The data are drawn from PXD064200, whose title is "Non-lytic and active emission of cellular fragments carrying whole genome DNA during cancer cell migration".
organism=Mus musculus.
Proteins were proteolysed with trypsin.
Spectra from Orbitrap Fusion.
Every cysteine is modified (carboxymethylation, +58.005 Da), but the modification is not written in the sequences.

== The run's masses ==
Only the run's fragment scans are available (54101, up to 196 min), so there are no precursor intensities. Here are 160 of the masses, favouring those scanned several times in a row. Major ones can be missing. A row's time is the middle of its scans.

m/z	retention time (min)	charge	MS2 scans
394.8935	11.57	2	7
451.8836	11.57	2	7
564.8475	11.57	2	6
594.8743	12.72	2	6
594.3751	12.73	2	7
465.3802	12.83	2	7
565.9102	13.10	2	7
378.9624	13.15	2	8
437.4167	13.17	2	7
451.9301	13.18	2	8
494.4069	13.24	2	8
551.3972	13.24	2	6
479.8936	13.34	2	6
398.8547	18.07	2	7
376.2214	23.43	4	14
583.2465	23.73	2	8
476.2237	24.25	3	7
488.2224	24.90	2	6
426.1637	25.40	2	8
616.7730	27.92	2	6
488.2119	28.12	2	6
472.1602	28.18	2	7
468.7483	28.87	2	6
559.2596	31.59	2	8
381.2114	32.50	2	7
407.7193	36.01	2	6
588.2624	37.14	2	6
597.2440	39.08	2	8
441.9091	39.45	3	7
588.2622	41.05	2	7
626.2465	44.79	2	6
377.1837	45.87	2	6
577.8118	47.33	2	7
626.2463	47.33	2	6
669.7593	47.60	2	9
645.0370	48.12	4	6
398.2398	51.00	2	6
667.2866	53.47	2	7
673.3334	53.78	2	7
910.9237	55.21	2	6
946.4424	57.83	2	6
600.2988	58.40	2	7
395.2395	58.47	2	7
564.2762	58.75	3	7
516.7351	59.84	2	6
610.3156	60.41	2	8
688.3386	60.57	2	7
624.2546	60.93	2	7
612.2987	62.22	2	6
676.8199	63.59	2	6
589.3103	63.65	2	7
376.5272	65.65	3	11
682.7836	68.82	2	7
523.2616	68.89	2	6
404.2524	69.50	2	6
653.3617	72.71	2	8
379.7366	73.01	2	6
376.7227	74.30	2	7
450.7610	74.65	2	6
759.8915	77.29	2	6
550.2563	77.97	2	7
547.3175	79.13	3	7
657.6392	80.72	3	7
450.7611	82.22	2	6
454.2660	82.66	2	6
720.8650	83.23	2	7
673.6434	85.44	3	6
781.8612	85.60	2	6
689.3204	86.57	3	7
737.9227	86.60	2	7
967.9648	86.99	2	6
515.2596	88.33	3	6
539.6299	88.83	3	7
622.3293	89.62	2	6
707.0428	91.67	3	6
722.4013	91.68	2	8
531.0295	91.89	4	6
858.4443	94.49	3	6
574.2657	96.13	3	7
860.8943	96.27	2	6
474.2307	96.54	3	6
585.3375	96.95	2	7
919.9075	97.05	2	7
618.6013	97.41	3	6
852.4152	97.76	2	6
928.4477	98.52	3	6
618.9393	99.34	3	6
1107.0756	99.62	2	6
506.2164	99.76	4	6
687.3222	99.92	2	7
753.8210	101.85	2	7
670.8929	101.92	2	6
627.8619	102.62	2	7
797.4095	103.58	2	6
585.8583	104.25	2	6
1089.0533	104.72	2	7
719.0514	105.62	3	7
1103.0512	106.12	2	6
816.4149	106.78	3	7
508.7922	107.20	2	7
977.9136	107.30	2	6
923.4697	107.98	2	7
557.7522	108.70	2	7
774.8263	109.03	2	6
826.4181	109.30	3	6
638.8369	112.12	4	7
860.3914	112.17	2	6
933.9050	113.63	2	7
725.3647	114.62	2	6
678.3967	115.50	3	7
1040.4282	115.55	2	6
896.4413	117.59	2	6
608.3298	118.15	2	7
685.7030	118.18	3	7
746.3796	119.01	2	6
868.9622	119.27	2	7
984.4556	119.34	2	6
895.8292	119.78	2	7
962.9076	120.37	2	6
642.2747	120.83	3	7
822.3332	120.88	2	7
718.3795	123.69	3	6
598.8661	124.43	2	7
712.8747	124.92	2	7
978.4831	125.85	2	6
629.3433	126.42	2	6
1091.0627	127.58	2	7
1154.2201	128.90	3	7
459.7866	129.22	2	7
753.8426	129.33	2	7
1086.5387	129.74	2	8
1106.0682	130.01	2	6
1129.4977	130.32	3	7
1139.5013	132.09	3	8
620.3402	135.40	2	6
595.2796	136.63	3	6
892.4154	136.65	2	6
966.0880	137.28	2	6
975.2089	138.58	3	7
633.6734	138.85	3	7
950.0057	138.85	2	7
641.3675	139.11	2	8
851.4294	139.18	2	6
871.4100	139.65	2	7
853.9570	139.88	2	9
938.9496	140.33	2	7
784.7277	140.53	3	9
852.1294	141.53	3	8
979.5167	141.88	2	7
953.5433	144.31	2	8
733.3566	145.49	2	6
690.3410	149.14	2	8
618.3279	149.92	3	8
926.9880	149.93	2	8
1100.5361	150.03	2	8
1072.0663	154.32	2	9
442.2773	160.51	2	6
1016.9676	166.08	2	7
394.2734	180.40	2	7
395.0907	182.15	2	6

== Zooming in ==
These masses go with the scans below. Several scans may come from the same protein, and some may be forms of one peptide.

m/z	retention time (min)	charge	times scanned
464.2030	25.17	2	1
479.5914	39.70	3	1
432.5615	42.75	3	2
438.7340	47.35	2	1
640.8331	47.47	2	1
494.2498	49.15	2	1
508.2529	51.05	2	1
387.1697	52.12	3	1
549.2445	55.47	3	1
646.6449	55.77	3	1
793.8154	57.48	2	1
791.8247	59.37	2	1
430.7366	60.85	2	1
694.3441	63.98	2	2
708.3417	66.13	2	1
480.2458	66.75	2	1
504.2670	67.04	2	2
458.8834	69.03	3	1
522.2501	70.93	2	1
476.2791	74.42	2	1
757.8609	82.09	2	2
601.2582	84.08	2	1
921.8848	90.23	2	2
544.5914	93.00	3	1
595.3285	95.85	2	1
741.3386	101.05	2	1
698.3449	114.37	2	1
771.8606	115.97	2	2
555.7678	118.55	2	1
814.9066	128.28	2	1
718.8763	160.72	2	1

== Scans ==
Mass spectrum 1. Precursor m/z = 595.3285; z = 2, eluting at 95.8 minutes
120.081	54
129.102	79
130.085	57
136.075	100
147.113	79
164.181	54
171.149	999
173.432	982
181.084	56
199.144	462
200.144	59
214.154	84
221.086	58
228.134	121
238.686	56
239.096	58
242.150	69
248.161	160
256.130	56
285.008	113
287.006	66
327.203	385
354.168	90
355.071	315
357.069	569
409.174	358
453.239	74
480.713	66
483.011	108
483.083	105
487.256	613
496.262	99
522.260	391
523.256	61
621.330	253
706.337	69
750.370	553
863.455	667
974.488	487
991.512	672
Proposed sequence: VVQLEVLCTK
Posterior probability: 99%
Could also be: none
Assignments:
| m/z | ion |
|---|---|
| 129.102 | y1-18 |
| 130.085 | y1-17 |
| 147.113 | y1 |
| 171.149 | a2 |
| 199.144 | b2 |
| 214.154 | internal-QL-28 |
| 228.134 | internal-VQ |
| 242.150 | internal-QL |
| 248.161 | y2 |
| 327.203 | b3 |
| 409.174 | y3 |
| 487.256 | y8-18^2 |
| 496.262 | y8^2 |
| 522.260 | y4 |
| 621.330 | y5 |
| 750.370 | y6 |
| 863.455 | y7 |
| 974.488 | y8-17 |
| 991.512 | y8 |

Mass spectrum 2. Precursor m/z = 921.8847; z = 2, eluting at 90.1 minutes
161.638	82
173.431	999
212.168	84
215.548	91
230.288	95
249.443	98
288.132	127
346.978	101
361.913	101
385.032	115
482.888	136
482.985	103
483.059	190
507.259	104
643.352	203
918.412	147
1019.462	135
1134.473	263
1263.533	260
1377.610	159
Proposed sequence: ASFCLEDTNCPSGVQR
Posterior probability: 90%
Could also be: none
Assignments:
| m/z | ion |
|---|---|
| 288.132 | b3-18 |
| 643.352 | y6 |
| 918.412 | y8 |
| 1019.462 | y9 |
| 1134.473 | y10 |
| 1263.533 | y11 |

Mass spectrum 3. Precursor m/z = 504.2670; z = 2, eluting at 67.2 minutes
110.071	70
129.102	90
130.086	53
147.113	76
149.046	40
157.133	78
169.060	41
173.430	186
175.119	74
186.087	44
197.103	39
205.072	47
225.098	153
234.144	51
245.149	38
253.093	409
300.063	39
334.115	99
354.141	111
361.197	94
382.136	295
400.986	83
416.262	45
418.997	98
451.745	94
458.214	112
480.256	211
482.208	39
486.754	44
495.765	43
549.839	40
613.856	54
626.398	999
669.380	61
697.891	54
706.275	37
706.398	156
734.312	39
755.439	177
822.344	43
Proposed sequence: no confident match

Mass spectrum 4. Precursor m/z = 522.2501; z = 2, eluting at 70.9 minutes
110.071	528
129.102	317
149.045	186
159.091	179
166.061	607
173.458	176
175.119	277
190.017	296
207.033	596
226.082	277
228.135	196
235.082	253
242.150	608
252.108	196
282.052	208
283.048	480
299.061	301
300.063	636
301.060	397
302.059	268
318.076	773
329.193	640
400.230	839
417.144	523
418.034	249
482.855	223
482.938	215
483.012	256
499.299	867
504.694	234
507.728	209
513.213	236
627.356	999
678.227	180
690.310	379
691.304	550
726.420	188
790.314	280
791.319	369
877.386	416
Proposed sequence: [Formyl]-CQVQVAPGR
Posterior probability: 90%
Could also be: none
Assignments:
| m/z | ion |
|---|---|
| 175.119 | y1 |
| 190.017 | b1 |
| 300.063 | b2-18 |
| 318.076 | b2 |
| 329.193 | y3 |
| 400.230 | y4 |
| 417.144 | b3 |
| 499.299 | y5 |
| 627.356 | y6 |
| 726.420 | y7 |

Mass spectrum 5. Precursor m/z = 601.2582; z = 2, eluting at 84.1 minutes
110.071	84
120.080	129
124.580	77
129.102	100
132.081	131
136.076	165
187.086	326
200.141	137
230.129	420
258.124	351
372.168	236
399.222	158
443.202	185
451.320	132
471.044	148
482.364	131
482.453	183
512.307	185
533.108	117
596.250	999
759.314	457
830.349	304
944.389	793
Proposed sequence: AWNAYPYCR
Posterior probability: 99%
Could also be: none
Assignments:
| m/z | ion |
|---|---|
| 136.076 | imm Y |
| 230.129 | a2 |
| 258.124 | b2 |
| 372.168 | b3 |
| 443.202 | b4 |
| 596.250 | y4 |
| 759.314 | y5 |
| 830.349 | y6 |
| 944.389 | y7 |

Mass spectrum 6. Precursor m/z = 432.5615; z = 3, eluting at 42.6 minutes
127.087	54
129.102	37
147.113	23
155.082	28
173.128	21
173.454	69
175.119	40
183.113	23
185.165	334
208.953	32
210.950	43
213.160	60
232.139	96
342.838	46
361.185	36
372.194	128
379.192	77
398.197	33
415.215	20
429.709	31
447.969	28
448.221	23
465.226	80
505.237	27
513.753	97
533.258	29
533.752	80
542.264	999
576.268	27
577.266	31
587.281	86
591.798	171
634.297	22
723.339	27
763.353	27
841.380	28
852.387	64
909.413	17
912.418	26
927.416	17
Proposed sequence: LVGPADRPEEGR
Posterior probability: 99%
Could also be: none
Assignments:
| m/z | ion |
|---|---|
| 127.087 | internal-GP-28 |
| 155.082 | internal-GP |
| 175.119 | y1 |
| 185.165 | a2 |
| 213.160 | b2 |
| 232.139 | y2 |
| 342.838 | y9^3 |
| 361.185 | y3 |
| 372.194 | y6^2 |
| 429.709 | y7^2 |
| 465.226 | y8^2 |
| 505.237 | y9-17^2 |
| 513.753 | y9^2 |
| 533.258 | y10-18^2 |
| 533.752 | y10-17^2 |
| 542.264 | y10^2 |
| 587.281 | y5 |
| 591.798 | y11^2 |
| 841.380 | y7-17 |
| 912.418 | y8-17 |

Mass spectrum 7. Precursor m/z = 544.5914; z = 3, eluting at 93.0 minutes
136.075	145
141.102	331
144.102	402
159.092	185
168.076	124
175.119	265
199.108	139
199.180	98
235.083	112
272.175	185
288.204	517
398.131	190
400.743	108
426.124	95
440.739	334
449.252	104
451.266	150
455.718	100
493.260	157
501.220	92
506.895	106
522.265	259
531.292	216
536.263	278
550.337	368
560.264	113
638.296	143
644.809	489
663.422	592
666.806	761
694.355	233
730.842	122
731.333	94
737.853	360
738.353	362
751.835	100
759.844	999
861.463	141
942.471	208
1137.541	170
Proposed sequence: unknown

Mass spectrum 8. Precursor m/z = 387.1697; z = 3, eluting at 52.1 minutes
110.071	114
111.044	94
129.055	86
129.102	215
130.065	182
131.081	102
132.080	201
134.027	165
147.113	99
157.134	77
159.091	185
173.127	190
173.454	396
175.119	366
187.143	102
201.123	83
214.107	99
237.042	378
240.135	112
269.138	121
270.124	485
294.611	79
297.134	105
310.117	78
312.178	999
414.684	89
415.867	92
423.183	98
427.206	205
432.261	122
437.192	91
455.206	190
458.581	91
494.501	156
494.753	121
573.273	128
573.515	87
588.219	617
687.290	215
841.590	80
Proposed sequence: QWGTVCDHR
Posterior probability: 99%
Could also be: none
Assignments:
| m/z | ion |
|---|---|
| 110.071 | imm H |
| 159.091 | imm W |
| 173.127 | internal-TV-28 |
| 175.119 | y1 |
| 201.123 | internal-TV |
| 214.107 | y3^2 |
| 294.611 | y4^2 |
| 297.134 | b2-18 |
| 312.178 | y2 |
| 423.183 | y7^2 |
| 427.206 | y3 |
| 455.206 | b4-18 |
| 588.219 | y4 |
| 687.290 | y5 |

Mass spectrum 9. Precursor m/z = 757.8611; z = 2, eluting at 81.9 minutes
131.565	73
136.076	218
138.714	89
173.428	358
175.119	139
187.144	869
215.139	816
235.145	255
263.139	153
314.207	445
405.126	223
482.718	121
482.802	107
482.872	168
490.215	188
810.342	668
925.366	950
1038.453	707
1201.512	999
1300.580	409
Proposed sequence: TIVYLDGSTQTCR
Posterior probability: 99%
Could also be: none
Assignments:
| m/z | ion |
|---|---|
| 136.076 | imm Y |
| 175.119 | y1 |
| 187.144 | a2 |
| 215.139 | b2 |
| 235.145 | internal-VY-28 |
| 263.139 | internal-VY |
| 314.207 | b3 |
| 810.342 | y7 |
| 925.366 | y8 |
| 1038.453 | y9 |
| 1201.512 | y10 |
| 1300.580 | y11 |

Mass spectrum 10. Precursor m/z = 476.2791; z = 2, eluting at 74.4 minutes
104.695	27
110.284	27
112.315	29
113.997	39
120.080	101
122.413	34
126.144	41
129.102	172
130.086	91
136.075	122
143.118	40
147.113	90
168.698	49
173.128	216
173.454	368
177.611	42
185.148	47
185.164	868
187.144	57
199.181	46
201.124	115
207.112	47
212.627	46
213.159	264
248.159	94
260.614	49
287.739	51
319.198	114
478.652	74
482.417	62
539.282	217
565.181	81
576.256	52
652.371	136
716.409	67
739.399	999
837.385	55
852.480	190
Proposed sequence: VLSLGYATK
Posterior probability: 99%
Could also be: none
Assignments:
| m/z | ion |
|---|---|
| 129.102 | y1-18 |
| 130.086 | y1-17 |
| 136.075 | imm Y |
| 147.113 | y1 |
| 173.128 | internal-LS-28 |
| 185.164 | a2 |
| 201.124 | internal-LS |
| 213.159 | b2 |
| 248.159 | y2 |
| 319.198 | y3 |
| 539.282 | y5 |
| 652.371 | y6 |
| 739.399 | y7 |
| 852.480 | y8 |

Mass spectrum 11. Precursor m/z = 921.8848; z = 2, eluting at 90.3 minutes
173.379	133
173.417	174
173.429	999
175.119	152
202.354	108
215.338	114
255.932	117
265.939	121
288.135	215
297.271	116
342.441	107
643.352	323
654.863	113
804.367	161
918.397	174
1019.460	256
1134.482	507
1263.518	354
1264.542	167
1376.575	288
The same precursor as scan 2 and at about the same time. The peaks in common include that scan's y6, y9, y10 and y11.
Proposed sequence: ASFCLEDTNCPSGVQR
Posterior probability: 90%
Could also be: none
Assignments:
| m/z | ion |
|---|---|
| 175.119 | y1 |
| 288.135 | b3-18 |
| 643.352 | y6 |
| 804.367 | y7 |
| 1019.460 | y9 |
| 1134.482 | y10 |
| 1263.518 | y11 |

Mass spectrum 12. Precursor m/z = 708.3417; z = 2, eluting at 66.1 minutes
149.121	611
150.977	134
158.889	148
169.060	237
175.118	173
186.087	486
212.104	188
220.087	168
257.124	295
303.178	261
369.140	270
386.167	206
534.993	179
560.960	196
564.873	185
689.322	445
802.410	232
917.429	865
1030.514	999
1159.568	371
Proposed sequence: ANAELS[Formyl]LEQEQR
Posterior probability: 90%
Could also be: none
Assignments:
| m/z | ion |
|---|---|
| 169.060 | b2-17 |
| 175.118 | y1 |
| 186.087 | b2 |
| 257.124 | b3 |
| 303.178 | y2 |
| 369.140 | b4-17 |
| 386.167 | b4 |
| 689.322 | y5 |
| 802.410 | y6 |
| 917.429 | y7 |
| 1030.514 | y8 |
| 1159.568 | y9 |

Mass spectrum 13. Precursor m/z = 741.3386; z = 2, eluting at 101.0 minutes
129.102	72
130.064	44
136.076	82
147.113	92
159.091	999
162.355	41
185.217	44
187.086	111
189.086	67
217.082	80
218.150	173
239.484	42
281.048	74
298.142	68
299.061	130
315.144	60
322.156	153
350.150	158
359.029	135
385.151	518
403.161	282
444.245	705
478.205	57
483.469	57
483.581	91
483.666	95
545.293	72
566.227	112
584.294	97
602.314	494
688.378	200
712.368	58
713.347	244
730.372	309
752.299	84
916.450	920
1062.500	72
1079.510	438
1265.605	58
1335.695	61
Proposed sequence: DTWYWQGTPEAK
Posterior probability: 99%
Could also be: none
Assignments:
| m/z | ion |
|---|---|
| 129.102 | y1-18 |
| 136.076 | imm Y |
| 147.113 | y1 |
| 159.091 | imm W |
| 189.086 | a2 |
| 217.082 | b2 |
| 218.150 | y2 |
| 298.142 | internal-PEA |
| 315.144 | internal-WQ |
| 322.156 | internal-WY-28 |
| 350.150 | internal-WY |
| 385.151 | b3-18 |
| 403.161 | b3 |
| 444.245 | y4 |
| 478.205 | internal-YWQ |
| 545.293 | y5 |
| 566.227 | b4 |
| 602.314 | y6 |
| 712.368 | y7-18 |
| 713.347 | y7-17 |
| 730.372 | y7 |
| 752.299 | b5 |
| 916.450 | y8 |
| 1079.510 | y9 |
| 1265.605 | y10 |

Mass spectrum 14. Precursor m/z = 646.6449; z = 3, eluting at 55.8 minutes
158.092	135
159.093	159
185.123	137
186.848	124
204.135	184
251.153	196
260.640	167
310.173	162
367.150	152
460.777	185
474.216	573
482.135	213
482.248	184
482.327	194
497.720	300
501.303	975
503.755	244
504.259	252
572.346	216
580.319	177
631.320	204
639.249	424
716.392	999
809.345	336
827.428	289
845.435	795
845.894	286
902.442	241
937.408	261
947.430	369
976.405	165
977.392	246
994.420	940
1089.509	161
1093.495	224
Proposed sequence: NAPHSTAEEGVEGSAPSLGK
Posterior probability: 90%
Could also be: none
Assignments:
| m/z | ion |
|---|---|
| 158.092 | a2 |
| 204.135 | y2 |
| 251.153 | y5^2 |
| 497.720 | b10^2 |
| 501.303 | y5 |
| 572.346 | y6 |
| 716.392 | y8 |
| 827.428 | y9-18 |
| 845.435 | y9 |
| 937.408 | b9 |
| 976.405 | b10-18 |
| 977.392 | b10-17 |
| 994.420 | b10 |
| 1093.495 | b11 |

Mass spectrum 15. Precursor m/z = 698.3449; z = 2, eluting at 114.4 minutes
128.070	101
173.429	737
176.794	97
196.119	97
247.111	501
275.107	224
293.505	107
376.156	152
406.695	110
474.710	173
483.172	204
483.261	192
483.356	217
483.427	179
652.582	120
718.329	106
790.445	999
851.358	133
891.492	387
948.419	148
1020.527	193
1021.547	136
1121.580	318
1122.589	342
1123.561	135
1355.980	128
Proposed sequence: CLTETPIEYLR
Posterior probability: 90%
Could also be: none
Assignments:
| m/z | ion |
|---|---|
| 247.111 | a2 |
| 275.107 | b2 |
| 376.156 | b3 |
| 790.445 | y6 |
| 891.492 | y7 |
| 1020.527 | y8 |
| 1121.580 | y9 |
| 1122.589 | y9+i |

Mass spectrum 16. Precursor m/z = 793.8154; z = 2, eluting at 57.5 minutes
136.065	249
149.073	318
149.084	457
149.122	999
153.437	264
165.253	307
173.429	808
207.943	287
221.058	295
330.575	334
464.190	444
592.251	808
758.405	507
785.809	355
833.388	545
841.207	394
Proposed sequence: CSGTEM[Oxidation]ALQQCQR
Posterior probability: 90%
Could also be: none
Assignments:
| m/z | ion |
|---|---|
| 221.058 | a2 |
| 464.190 | y3 |
| 592.251 | y4 |
| 833.388 | y6 |

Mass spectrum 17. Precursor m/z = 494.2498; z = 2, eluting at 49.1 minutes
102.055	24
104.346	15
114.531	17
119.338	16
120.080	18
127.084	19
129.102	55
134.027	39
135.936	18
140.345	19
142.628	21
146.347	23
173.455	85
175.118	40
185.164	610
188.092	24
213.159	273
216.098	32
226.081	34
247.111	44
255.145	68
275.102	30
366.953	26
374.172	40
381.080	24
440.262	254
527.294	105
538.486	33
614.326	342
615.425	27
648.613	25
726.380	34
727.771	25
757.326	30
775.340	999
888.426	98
Proposed sequence: VLCSSPAPR
Posterior probability: 99%
Could also be: none
Assignments:
| m/z | ion |
|---|---|
| 175.118 | y1 |
| 185.164 | a2 |
| 213.159 | b2 |
| 255.145 | y2-17 |
| 374.172 | b3 |
| 440.262 | y4 |
| 527.294 | y5 |
| 614.326 | y6 |
| 757.326 | y7-18 |
| 775.340 | y7 |
| 888.426 | y8 |

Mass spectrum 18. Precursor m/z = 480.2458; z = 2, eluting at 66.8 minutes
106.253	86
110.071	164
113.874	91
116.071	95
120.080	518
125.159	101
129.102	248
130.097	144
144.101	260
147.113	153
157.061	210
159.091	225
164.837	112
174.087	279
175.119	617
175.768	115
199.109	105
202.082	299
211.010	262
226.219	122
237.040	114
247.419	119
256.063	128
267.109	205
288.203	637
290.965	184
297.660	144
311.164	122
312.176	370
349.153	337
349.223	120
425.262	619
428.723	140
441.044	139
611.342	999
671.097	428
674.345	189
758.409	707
Proposed sequence: NSFWIHR
Posterior probability: 95%
Could also be: none
Assignments:
| m/z | ion |
|---|---|
| 110.071 | imm H |
| 120.080 | imm F |
| 159.091 | imm W |
| 174.087 | a2 |
| 175.119 | y1 |
| 202.082 | b2 |
| 297.660 | y4-17^2 |
| 312.176 | y2 |
| 349.153 | b3 |
| 425.262 | y3 |
| 611.342 | y4 |
| 758.409 | y5 |

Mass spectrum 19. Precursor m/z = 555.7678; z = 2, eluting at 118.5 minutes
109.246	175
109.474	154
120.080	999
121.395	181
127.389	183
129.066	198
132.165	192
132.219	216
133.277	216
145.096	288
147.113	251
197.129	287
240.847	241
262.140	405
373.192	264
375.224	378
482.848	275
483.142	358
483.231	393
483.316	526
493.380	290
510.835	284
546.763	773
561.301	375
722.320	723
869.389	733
Proposed sequence: QLFCWIDK
Posterior probability: 50%
Could also be: QLFCWLDK, probability 50%
Assignments, assuming the first:
| m/z | ion |
|---|---|
| 120.080 | imm F |
| 147.113 | y1 |
| 262.140 | y2 |
| 375.224 | y3 |
| 483.231 | y7-17^2 |
| 546.763 | p-18^2 |
| 561.301 | y4 |
| 722.320 | y5 |
| 869.389 | y6 |

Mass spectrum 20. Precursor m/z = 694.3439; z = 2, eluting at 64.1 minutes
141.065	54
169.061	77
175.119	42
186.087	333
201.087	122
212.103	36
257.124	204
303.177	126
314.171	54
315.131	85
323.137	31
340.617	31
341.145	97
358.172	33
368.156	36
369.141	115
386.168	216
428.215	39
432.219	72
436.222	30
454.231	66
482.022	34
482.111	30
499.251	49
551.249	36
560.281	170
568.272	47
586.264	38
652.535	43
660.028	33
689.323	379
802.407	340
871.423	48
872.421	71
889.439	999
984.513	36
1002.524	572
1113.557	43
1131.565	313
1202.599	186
Against scan 12, the neutral mass is about 28.00 Da lighter. The peaks in common include scan 12's b2, b3, b4, y1, y2, y5 and y6. Moved by the same mass: that scan's y7 to 889.439, y8 to 1002.524, y9 to 1131.565.
Proposed sequence: ANAELSLEQEQR
Posterior probability: 99%
Could also be: none
Assignments:
| m/z | ion |
|---|---|
| 169.061 | b2-17 |
| 175.119 | y1 |
| 186.087 | b2 |
| 201.087 | internal-AE |
| 257.124 | b3 |
| 303.177 | y2 |
| 314.171 | internal-AEL |
| 315.131 | internal-NAE |
| 358.172 | a4 |
| 368.156 | b4-18 |
| 369.141 | b4-17 |
| 386.168 | b4 |
| 428.215 | internal-NAEL |
| 432.219 | y3 |
| 436.222 | y7-18^2 |
| 499.251 | b5 |
| 560.281 | y4 |
| 568.272 | b6-18 |
| 689.323 | y5 |
| 802.407 | y6 |
| 871.423 | y7-18 |
| 872.421 | y7-17 |
| 889.439 | y7 |
| 984.513 | y8-18 |
| 1002.524 | y8 |
| 1113.557 | y9-18 |
| 1131.565 | y9 |
| 1202.599 | y10 |

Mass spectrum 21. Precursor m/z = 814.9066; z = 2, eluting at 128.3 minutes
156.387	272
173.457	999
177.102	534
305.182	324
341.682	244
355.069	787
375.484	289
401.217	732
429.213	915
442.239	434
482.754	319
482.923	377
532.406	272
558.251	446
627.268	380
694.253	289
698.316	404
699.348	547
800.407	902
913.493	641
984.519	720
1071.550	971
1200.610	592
Proposed sequence: [Gln->pyro-Glu]-QLGFESALTWAHSAK
Posterior probability: 99%
Could also be: none
Assignments:
| m/z | ion |
|---|---|
| 305.182 | y3 |
| 401.217 | a4 |
| 429.213 | b4 |
| 442.239 | y4 |
| 558.251 | b5 |
| 627.268 | b6-18 |
| 698.316 | b7-18 |
| 699.348 | y6 |
| 800.407 | y7 |
| 913.493 | y8 |
| 984.519 | y9 |
| 1071.550 | y10 |
| 1200.610 | y11 |

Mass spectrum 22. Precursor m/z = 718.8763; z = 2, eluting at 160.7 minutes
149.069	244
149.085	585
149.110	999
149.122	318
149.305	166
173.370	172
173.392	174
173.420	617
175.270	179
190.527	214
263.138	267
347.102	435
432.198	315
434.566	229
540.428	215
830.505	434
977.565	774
Proposed sequence: CANLFEALVGTLK
Posterior probability: 90%
Could also be: none
Assignments:
| m/z | ion |
|---|---|
| 347.102 | b3 |
| 830.505 | y8 |
| 977.565 | y9 |

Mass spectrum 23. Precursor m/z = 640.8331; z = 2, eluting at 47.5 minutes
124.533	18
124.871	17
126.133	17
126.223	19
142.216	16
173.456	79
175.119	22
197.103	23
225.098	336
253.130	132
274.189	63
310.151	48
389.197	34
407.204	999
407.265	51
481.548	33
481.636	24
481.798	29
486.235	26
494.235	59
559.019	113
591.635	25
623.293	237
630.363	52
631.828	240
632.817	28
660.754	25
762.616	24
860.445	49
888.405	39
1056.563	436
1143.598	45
Proposed sequence: HSPVTEGAVEVR
Posterior probability: 99%
Could also be: none
Assignments:
| m/z | ion |
|---|---|
| 175.119 | y1 |
| 197.103 | a2 |
| 225.098 | b2 |
| 274.189 | y2 |
| 630.363 | y6 |
| 631.828 | p-18^2 |
| 860.445 | y8 |
| 1056.563 | y10 |
| 1143.598 | y11 |

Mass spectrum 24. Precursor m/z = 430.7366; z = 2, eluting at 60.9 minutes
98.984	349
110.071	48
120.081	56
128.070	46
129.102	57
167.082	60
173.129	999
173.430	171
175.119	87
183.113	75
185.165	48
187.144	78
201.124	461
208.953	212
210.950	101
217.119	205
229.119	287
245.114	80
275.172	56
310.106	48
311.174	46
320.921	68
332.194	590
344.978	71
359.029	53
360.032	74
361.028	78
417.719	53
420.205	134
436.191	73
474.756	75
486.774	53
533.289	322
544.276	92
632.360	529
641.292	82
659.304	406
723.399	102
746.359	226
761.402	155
Proposed sequence: VEVLMNR
Posterior probability: 95%
Could also be: none
Assignments:
| m/z | ion |
|---|---|
| 175.119 | y1 |
| 201.124 | a2 |
| 229.119 | b2 |
| 420.205 | y3 |
| 533.289 | y4 |
| 632.360 | y5 |
| 761.402 | y6 |

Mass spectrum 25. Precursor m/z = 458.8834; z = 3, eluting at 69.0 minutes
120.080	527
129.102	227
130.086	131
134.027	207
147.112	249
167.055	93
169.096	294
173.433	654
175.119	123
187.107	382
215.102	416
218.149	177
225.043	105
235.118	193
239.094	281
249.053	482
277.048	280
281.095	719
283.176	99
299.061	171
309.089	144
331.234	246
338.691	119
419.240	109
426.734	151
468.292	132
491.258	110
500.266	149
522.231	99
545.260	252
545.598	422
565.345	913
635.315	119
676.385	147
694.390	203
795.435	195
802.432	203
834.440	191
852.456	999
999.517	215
Proposed sequence: VDCFGTEPHLAK
Posterior probability: 99%
Could also be: none
Assignments:
| m/z | ion |
|---|---|
| 120.080 | imm F |
| 129.102 | y1-18 |
| 130.086 | y1-17 |
| 147.112 | y1 |
| 187.107 | a2 |
| 215.102 | b2 |
| 218.149 | y2 |
| 235.118 | internal-PH |
| 249.053 | internal-DC-28 |
| 277.048 | internal-DC |
| 281.095 | internal-CF-28 |
| 283.176 | y5^2 |
| 309.089 | internal-CF |
| 331.234 | y3 |
| 338.691 | y6-18^2 |
| 419.240 | internal-PHLA |
| 426.734 | y8^2 |
| 468.292 | y4 |
| 491.258 | y9-18^2 |
| 500.266 | y9^2 |
| 565.345 | y5 |
| 694.390 | y6 |
| 795.435 | y7 |
| 834.440 | y8-18 |
| 852.456 | y8 |
| 999.517 | y9 |

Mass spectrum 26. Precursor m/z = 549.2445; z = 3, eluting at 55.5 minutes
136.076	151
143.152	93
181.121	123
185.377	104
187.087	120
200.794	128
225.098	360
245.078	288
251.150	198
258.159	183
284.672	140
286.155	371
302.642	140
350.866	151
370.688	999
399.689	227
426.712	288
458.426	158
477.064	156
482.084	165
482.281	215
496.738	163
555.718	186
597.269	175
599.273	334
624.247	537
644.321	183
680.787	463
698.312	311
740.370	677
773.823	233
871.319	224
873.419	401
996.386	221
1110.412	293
Proposed sequence: VWLHNCHTGDSYR
Posterior probability: 99%
Could also be: none
Assignments:
| m/z | ion |
|---|---|
| 136.076 | imm Y |
| 258.159 | a2 |
| 286.155 | b2 |
| 555.718 | y9^2 |
| 597.269 | y5 |
| 624.247 | y10^2 |
| 680.787 | y11^2 |
| 698.312 | y6 |
| 773.823 | y12^2 |
| 996.386 | y8 |
| 1110.412 | y9 |

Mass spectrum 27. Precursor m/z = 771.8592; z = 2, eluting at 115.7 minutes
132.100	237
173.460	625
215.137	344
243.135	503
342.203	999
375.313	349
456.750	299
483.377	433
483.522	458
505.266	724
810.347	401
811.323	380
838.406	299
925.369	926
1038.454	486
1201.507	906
Proposed sequence: [Formyl]-TIVYLDGSTQTCR
Posterior probability: 35%
Could also be: something else, probability 65%
Assignments:
| m/z | ion |
|---|---|
| 215.137 | a2 |
| 243.135 | b2 |
| 342.203 | b3 |
| 505.266 | b4 |
| 810.347 | y7 |
| 925.369 | y8 |
| 1038.454 | y9 |
| 1201.507 | y10 |

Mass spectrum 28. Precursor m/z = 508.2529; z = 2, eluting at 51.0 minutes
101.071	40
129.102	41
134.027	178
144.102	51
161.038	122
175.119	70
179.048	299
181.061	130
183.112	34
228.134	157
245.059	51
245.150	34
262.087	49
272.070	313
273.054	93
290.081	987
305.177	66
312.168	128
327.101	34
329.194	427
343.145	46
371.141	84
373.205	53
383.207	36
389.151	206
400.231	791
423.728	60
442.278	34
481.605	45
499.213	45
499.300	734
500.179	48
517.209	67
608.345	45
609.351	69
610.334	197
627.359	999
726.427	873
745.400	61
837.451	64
Against scan 4, the neutral mass is about 27.99 Da lighter. Shared peaks include that scan's y1, y3, y4, y5, y6 and y7. Shifted by that mass: scan 4's b2 to 290.081, b3 to 389.151.
Proposed sequence: CQVQVAPGR
Posterior probability: 99%
Could also be: none
Assignments:
| m/z | ion |
|---|---|
| 101.071 | imm Q |
| 134.027 | a1 |
| 175.119 | y1 |
| 228.134 | internal-QV |
| 262.087 | a2 |
| 272.070 | b2-18 |
| 273.054 | b2-17 |
| 290.081 | b2 |
| 312.168 | y3-17 |
| 329.194 | y3 |
| 371.141 | b3-18 |
| 383.207 | y4-17 |
| 389.151 | b3 |
| 400.231 | y4 |
| 499.300 | y5 |
| 500.179 | b4-17 |
| 517.209 | b4 |
| 610.334 | y6-17 |
| 627.359 | y6 |
| 726.427 | y7 |

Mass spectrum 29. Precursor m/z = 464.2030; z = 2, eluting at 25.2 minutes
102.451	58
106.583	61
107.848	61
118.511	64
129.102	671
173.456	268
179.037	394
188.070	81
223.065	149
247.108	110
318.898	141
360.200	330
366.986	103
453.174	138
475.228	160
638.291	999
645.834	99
Proposed sequence: CKYDGQR
Posterior probability: 90%
Could also be: none
Assignments:
| m/z | ion |
|---|---|
| 360.200 | y3 |
| 453.174 | b3 |
| 475.228 | y4 |
| 638.291 | y5 |

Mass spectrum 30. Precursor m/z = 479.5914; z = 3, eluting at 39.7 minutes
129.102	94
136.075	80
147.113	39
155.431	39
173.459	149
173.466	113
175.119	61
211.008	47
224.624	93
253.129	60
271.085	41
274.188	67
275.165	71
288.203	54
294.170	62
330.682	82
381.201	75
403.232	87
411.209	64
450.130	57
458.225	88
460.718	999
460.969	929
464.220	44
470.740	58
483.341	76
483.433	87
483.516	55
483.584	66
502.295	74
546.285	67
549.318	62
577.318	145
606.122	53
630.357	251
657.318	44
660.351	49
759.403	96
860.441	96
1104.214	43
Compared with scan 23, this peptide measures about 156.10 Da heavier. Shared peaks include scan 23's y1, y2, y6 and y8. Shifted by that mass: scan 23's b2 to 381.201 (b3 here).
Proposed sequence: RHSPVTEGAVEVR
Posterior probability: 99%
Could also be: none
Assignments:
| m/z | ion |
|---|---|
| 175.119 | y1 |
| 274.188 | y2 |
| 294.170 | b2 |
| 330.682 | b6-18^2 |
| 381.201 | b3 |
| 403.232 | y3 |
| 502.295 | y4 |
| 577.318 | b5 |
| 630.357 | y6 |
| 660.351 | b6-18 |
| 759.403 | y7 |
| 860.441 | y8 |

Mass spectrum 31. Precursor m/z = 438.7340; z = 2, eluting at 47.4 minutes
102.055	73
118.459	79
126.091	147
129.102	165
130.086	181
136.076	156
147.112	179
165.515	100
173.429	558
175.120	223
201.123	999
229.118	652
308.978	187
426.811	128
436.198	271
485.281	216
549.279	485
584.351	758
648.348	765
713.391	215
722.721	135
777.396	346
Compared with scan 24, the neutral mass is about 15.99 Da heavier. Shared peaks include scan 24's b2 and y1. Moved by the same mass: that scan's y3 to 436.198, y4 to 549.279, y5 to 648.348, y6 to 777.396.
Proposed sequence: VEVLM[Oxidation]NR
Posterior probability: 99%
Could also be: none
Assignments:
| m/z | ion |
|---|---|
| 102.055 | imm E |
| 175.120 | y1 |
| 201.123 | a2 |
| 229.118 | b2 |
| 436.198 | y3 |
| 485.281 | y4-64 |
| 549.279 | y4 |
| 584.351 | y5-64 |
| 648.348 | y5 |
| 713.391 | y6-64 |
| 777.396 | y6 |

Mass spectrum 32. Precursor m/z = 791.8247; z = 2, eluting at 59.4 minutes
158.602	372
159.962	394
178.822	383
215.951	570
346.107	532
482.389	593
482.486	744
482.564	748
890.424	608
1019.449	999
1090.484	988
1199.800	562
Proposed sequence: CTTEAEQEVEEEK
Posterior probability: 90%
Could also be: none
Assignments:
| m/z | ion |
|---|---|
| 346.107 | b3-18 |
| 890.424 | y7 |
| 1019.449 | y8 |
| 1090.484 | y9 |

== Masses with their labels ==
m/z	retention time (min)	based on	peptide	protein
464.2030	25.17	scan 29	CKYDGQR	Loxl4
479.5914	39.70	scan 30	RHSPVTEGAVEVR	Loxl4
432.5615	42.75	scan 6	LVGPADRPEEGR	a variant or close relative of Loxl4
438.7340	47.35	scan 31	VEVLM[Oxidation]NR	Loxl4
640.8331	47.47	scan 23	HSPVTEGAVEVR	Loxl4
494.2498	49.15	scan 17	VLCSSPAPR	Zdhhc5
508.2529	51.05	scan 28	CQVQVAPGR	Loxl4
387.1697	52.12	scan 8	QWGTVCDHR	Loxl4
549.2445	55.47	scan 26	VWLHNCHTGDSYR	Loxl4
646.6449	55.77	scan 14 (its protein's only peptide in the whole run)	NAPHSTAEEGVEGSAPSLGK	Fgfbp1 (rests on one peptide)
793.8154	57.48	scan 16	CSGTEM[Oxidation]ALQQCQR	Loxl4
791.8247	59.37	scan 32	CTTEAEQEVEEEK	Rell1
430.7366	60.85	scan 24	VEVLMNR	Loxl4
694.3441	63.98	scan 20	ANAELSLEQEQR	Loxl4
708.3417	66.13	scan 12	ANAELS[Formyl]LEQEQR	Loxl4
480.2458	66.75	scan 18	NSFWIHR	Loxl4
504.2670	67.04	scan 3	unknown	-
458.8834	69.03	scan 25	VDCFGTEPHLAK	a variant or close relative of Loxl4
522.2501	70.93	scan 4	[Formyl]-CQVQVAPGR	Loxl4
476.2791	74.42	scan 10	VLSLGYATK	Has2
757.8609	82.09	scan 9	TIVYLDGSTQTCR	Nt5e
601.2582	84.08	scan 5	AWNAYPYCR	Pitpnb (or a close relative)
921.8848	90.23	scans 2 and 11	ASFCLEDTNCPSGVQR	Loxl4
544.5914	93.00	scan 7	unknown	-
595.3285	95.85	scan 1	VVQLEVLCTK	Nt5e
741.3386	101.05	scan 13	DTWYWQGTPEAK	Loxl4
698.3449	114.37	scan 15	CLTETPIEYLR	Has2
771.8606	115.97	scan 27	[Formyl]-TIVYLDGSTQTCR (only a guess)	Nt5e, if the peptide is right
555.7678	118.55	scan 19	QLFCWIDK (I or L uncertain)	Pitpnb (or a close relative)
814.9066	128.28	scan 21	[Gln->pyro-Glu]-QLGFESALTWAHSAK	Loxl4
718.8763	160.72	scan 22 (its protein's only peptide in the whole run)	CANLFEALVGTLK	Abracl (rests on one peptide)

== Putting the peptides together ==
- Scans 1 and 9: 2 peptides of 5'-nucleotidase (Nt5e, Q61503). These scans cover residues 344-356 and 471-480 of its 576 residues. Scan 27 may belong here too.
- Scans 2, 4, 6, 8, 11, 12, 13, 16, 18, 20, 21, 23, 24, 25, 26, 28, 29, 30 and 31: 15 peptides of Lysyl oxidase homolog 4 (Loxl4, Q924C6) or of its close relatives.
- Scans 5 and 19: 2 peptides of Phosphatidylinositol transfer protein beta isoform (Pitpnb, P53811). These scans cover residues 87-95 and 227-234 of its 271 residues. Each could also come from a close relative.
- Scans 10 and 15: 2 peptides of Hyaluronan synthase 2 (Has2, P70312). These scans cover residues 321-329 and 336-346 of its 552 residues.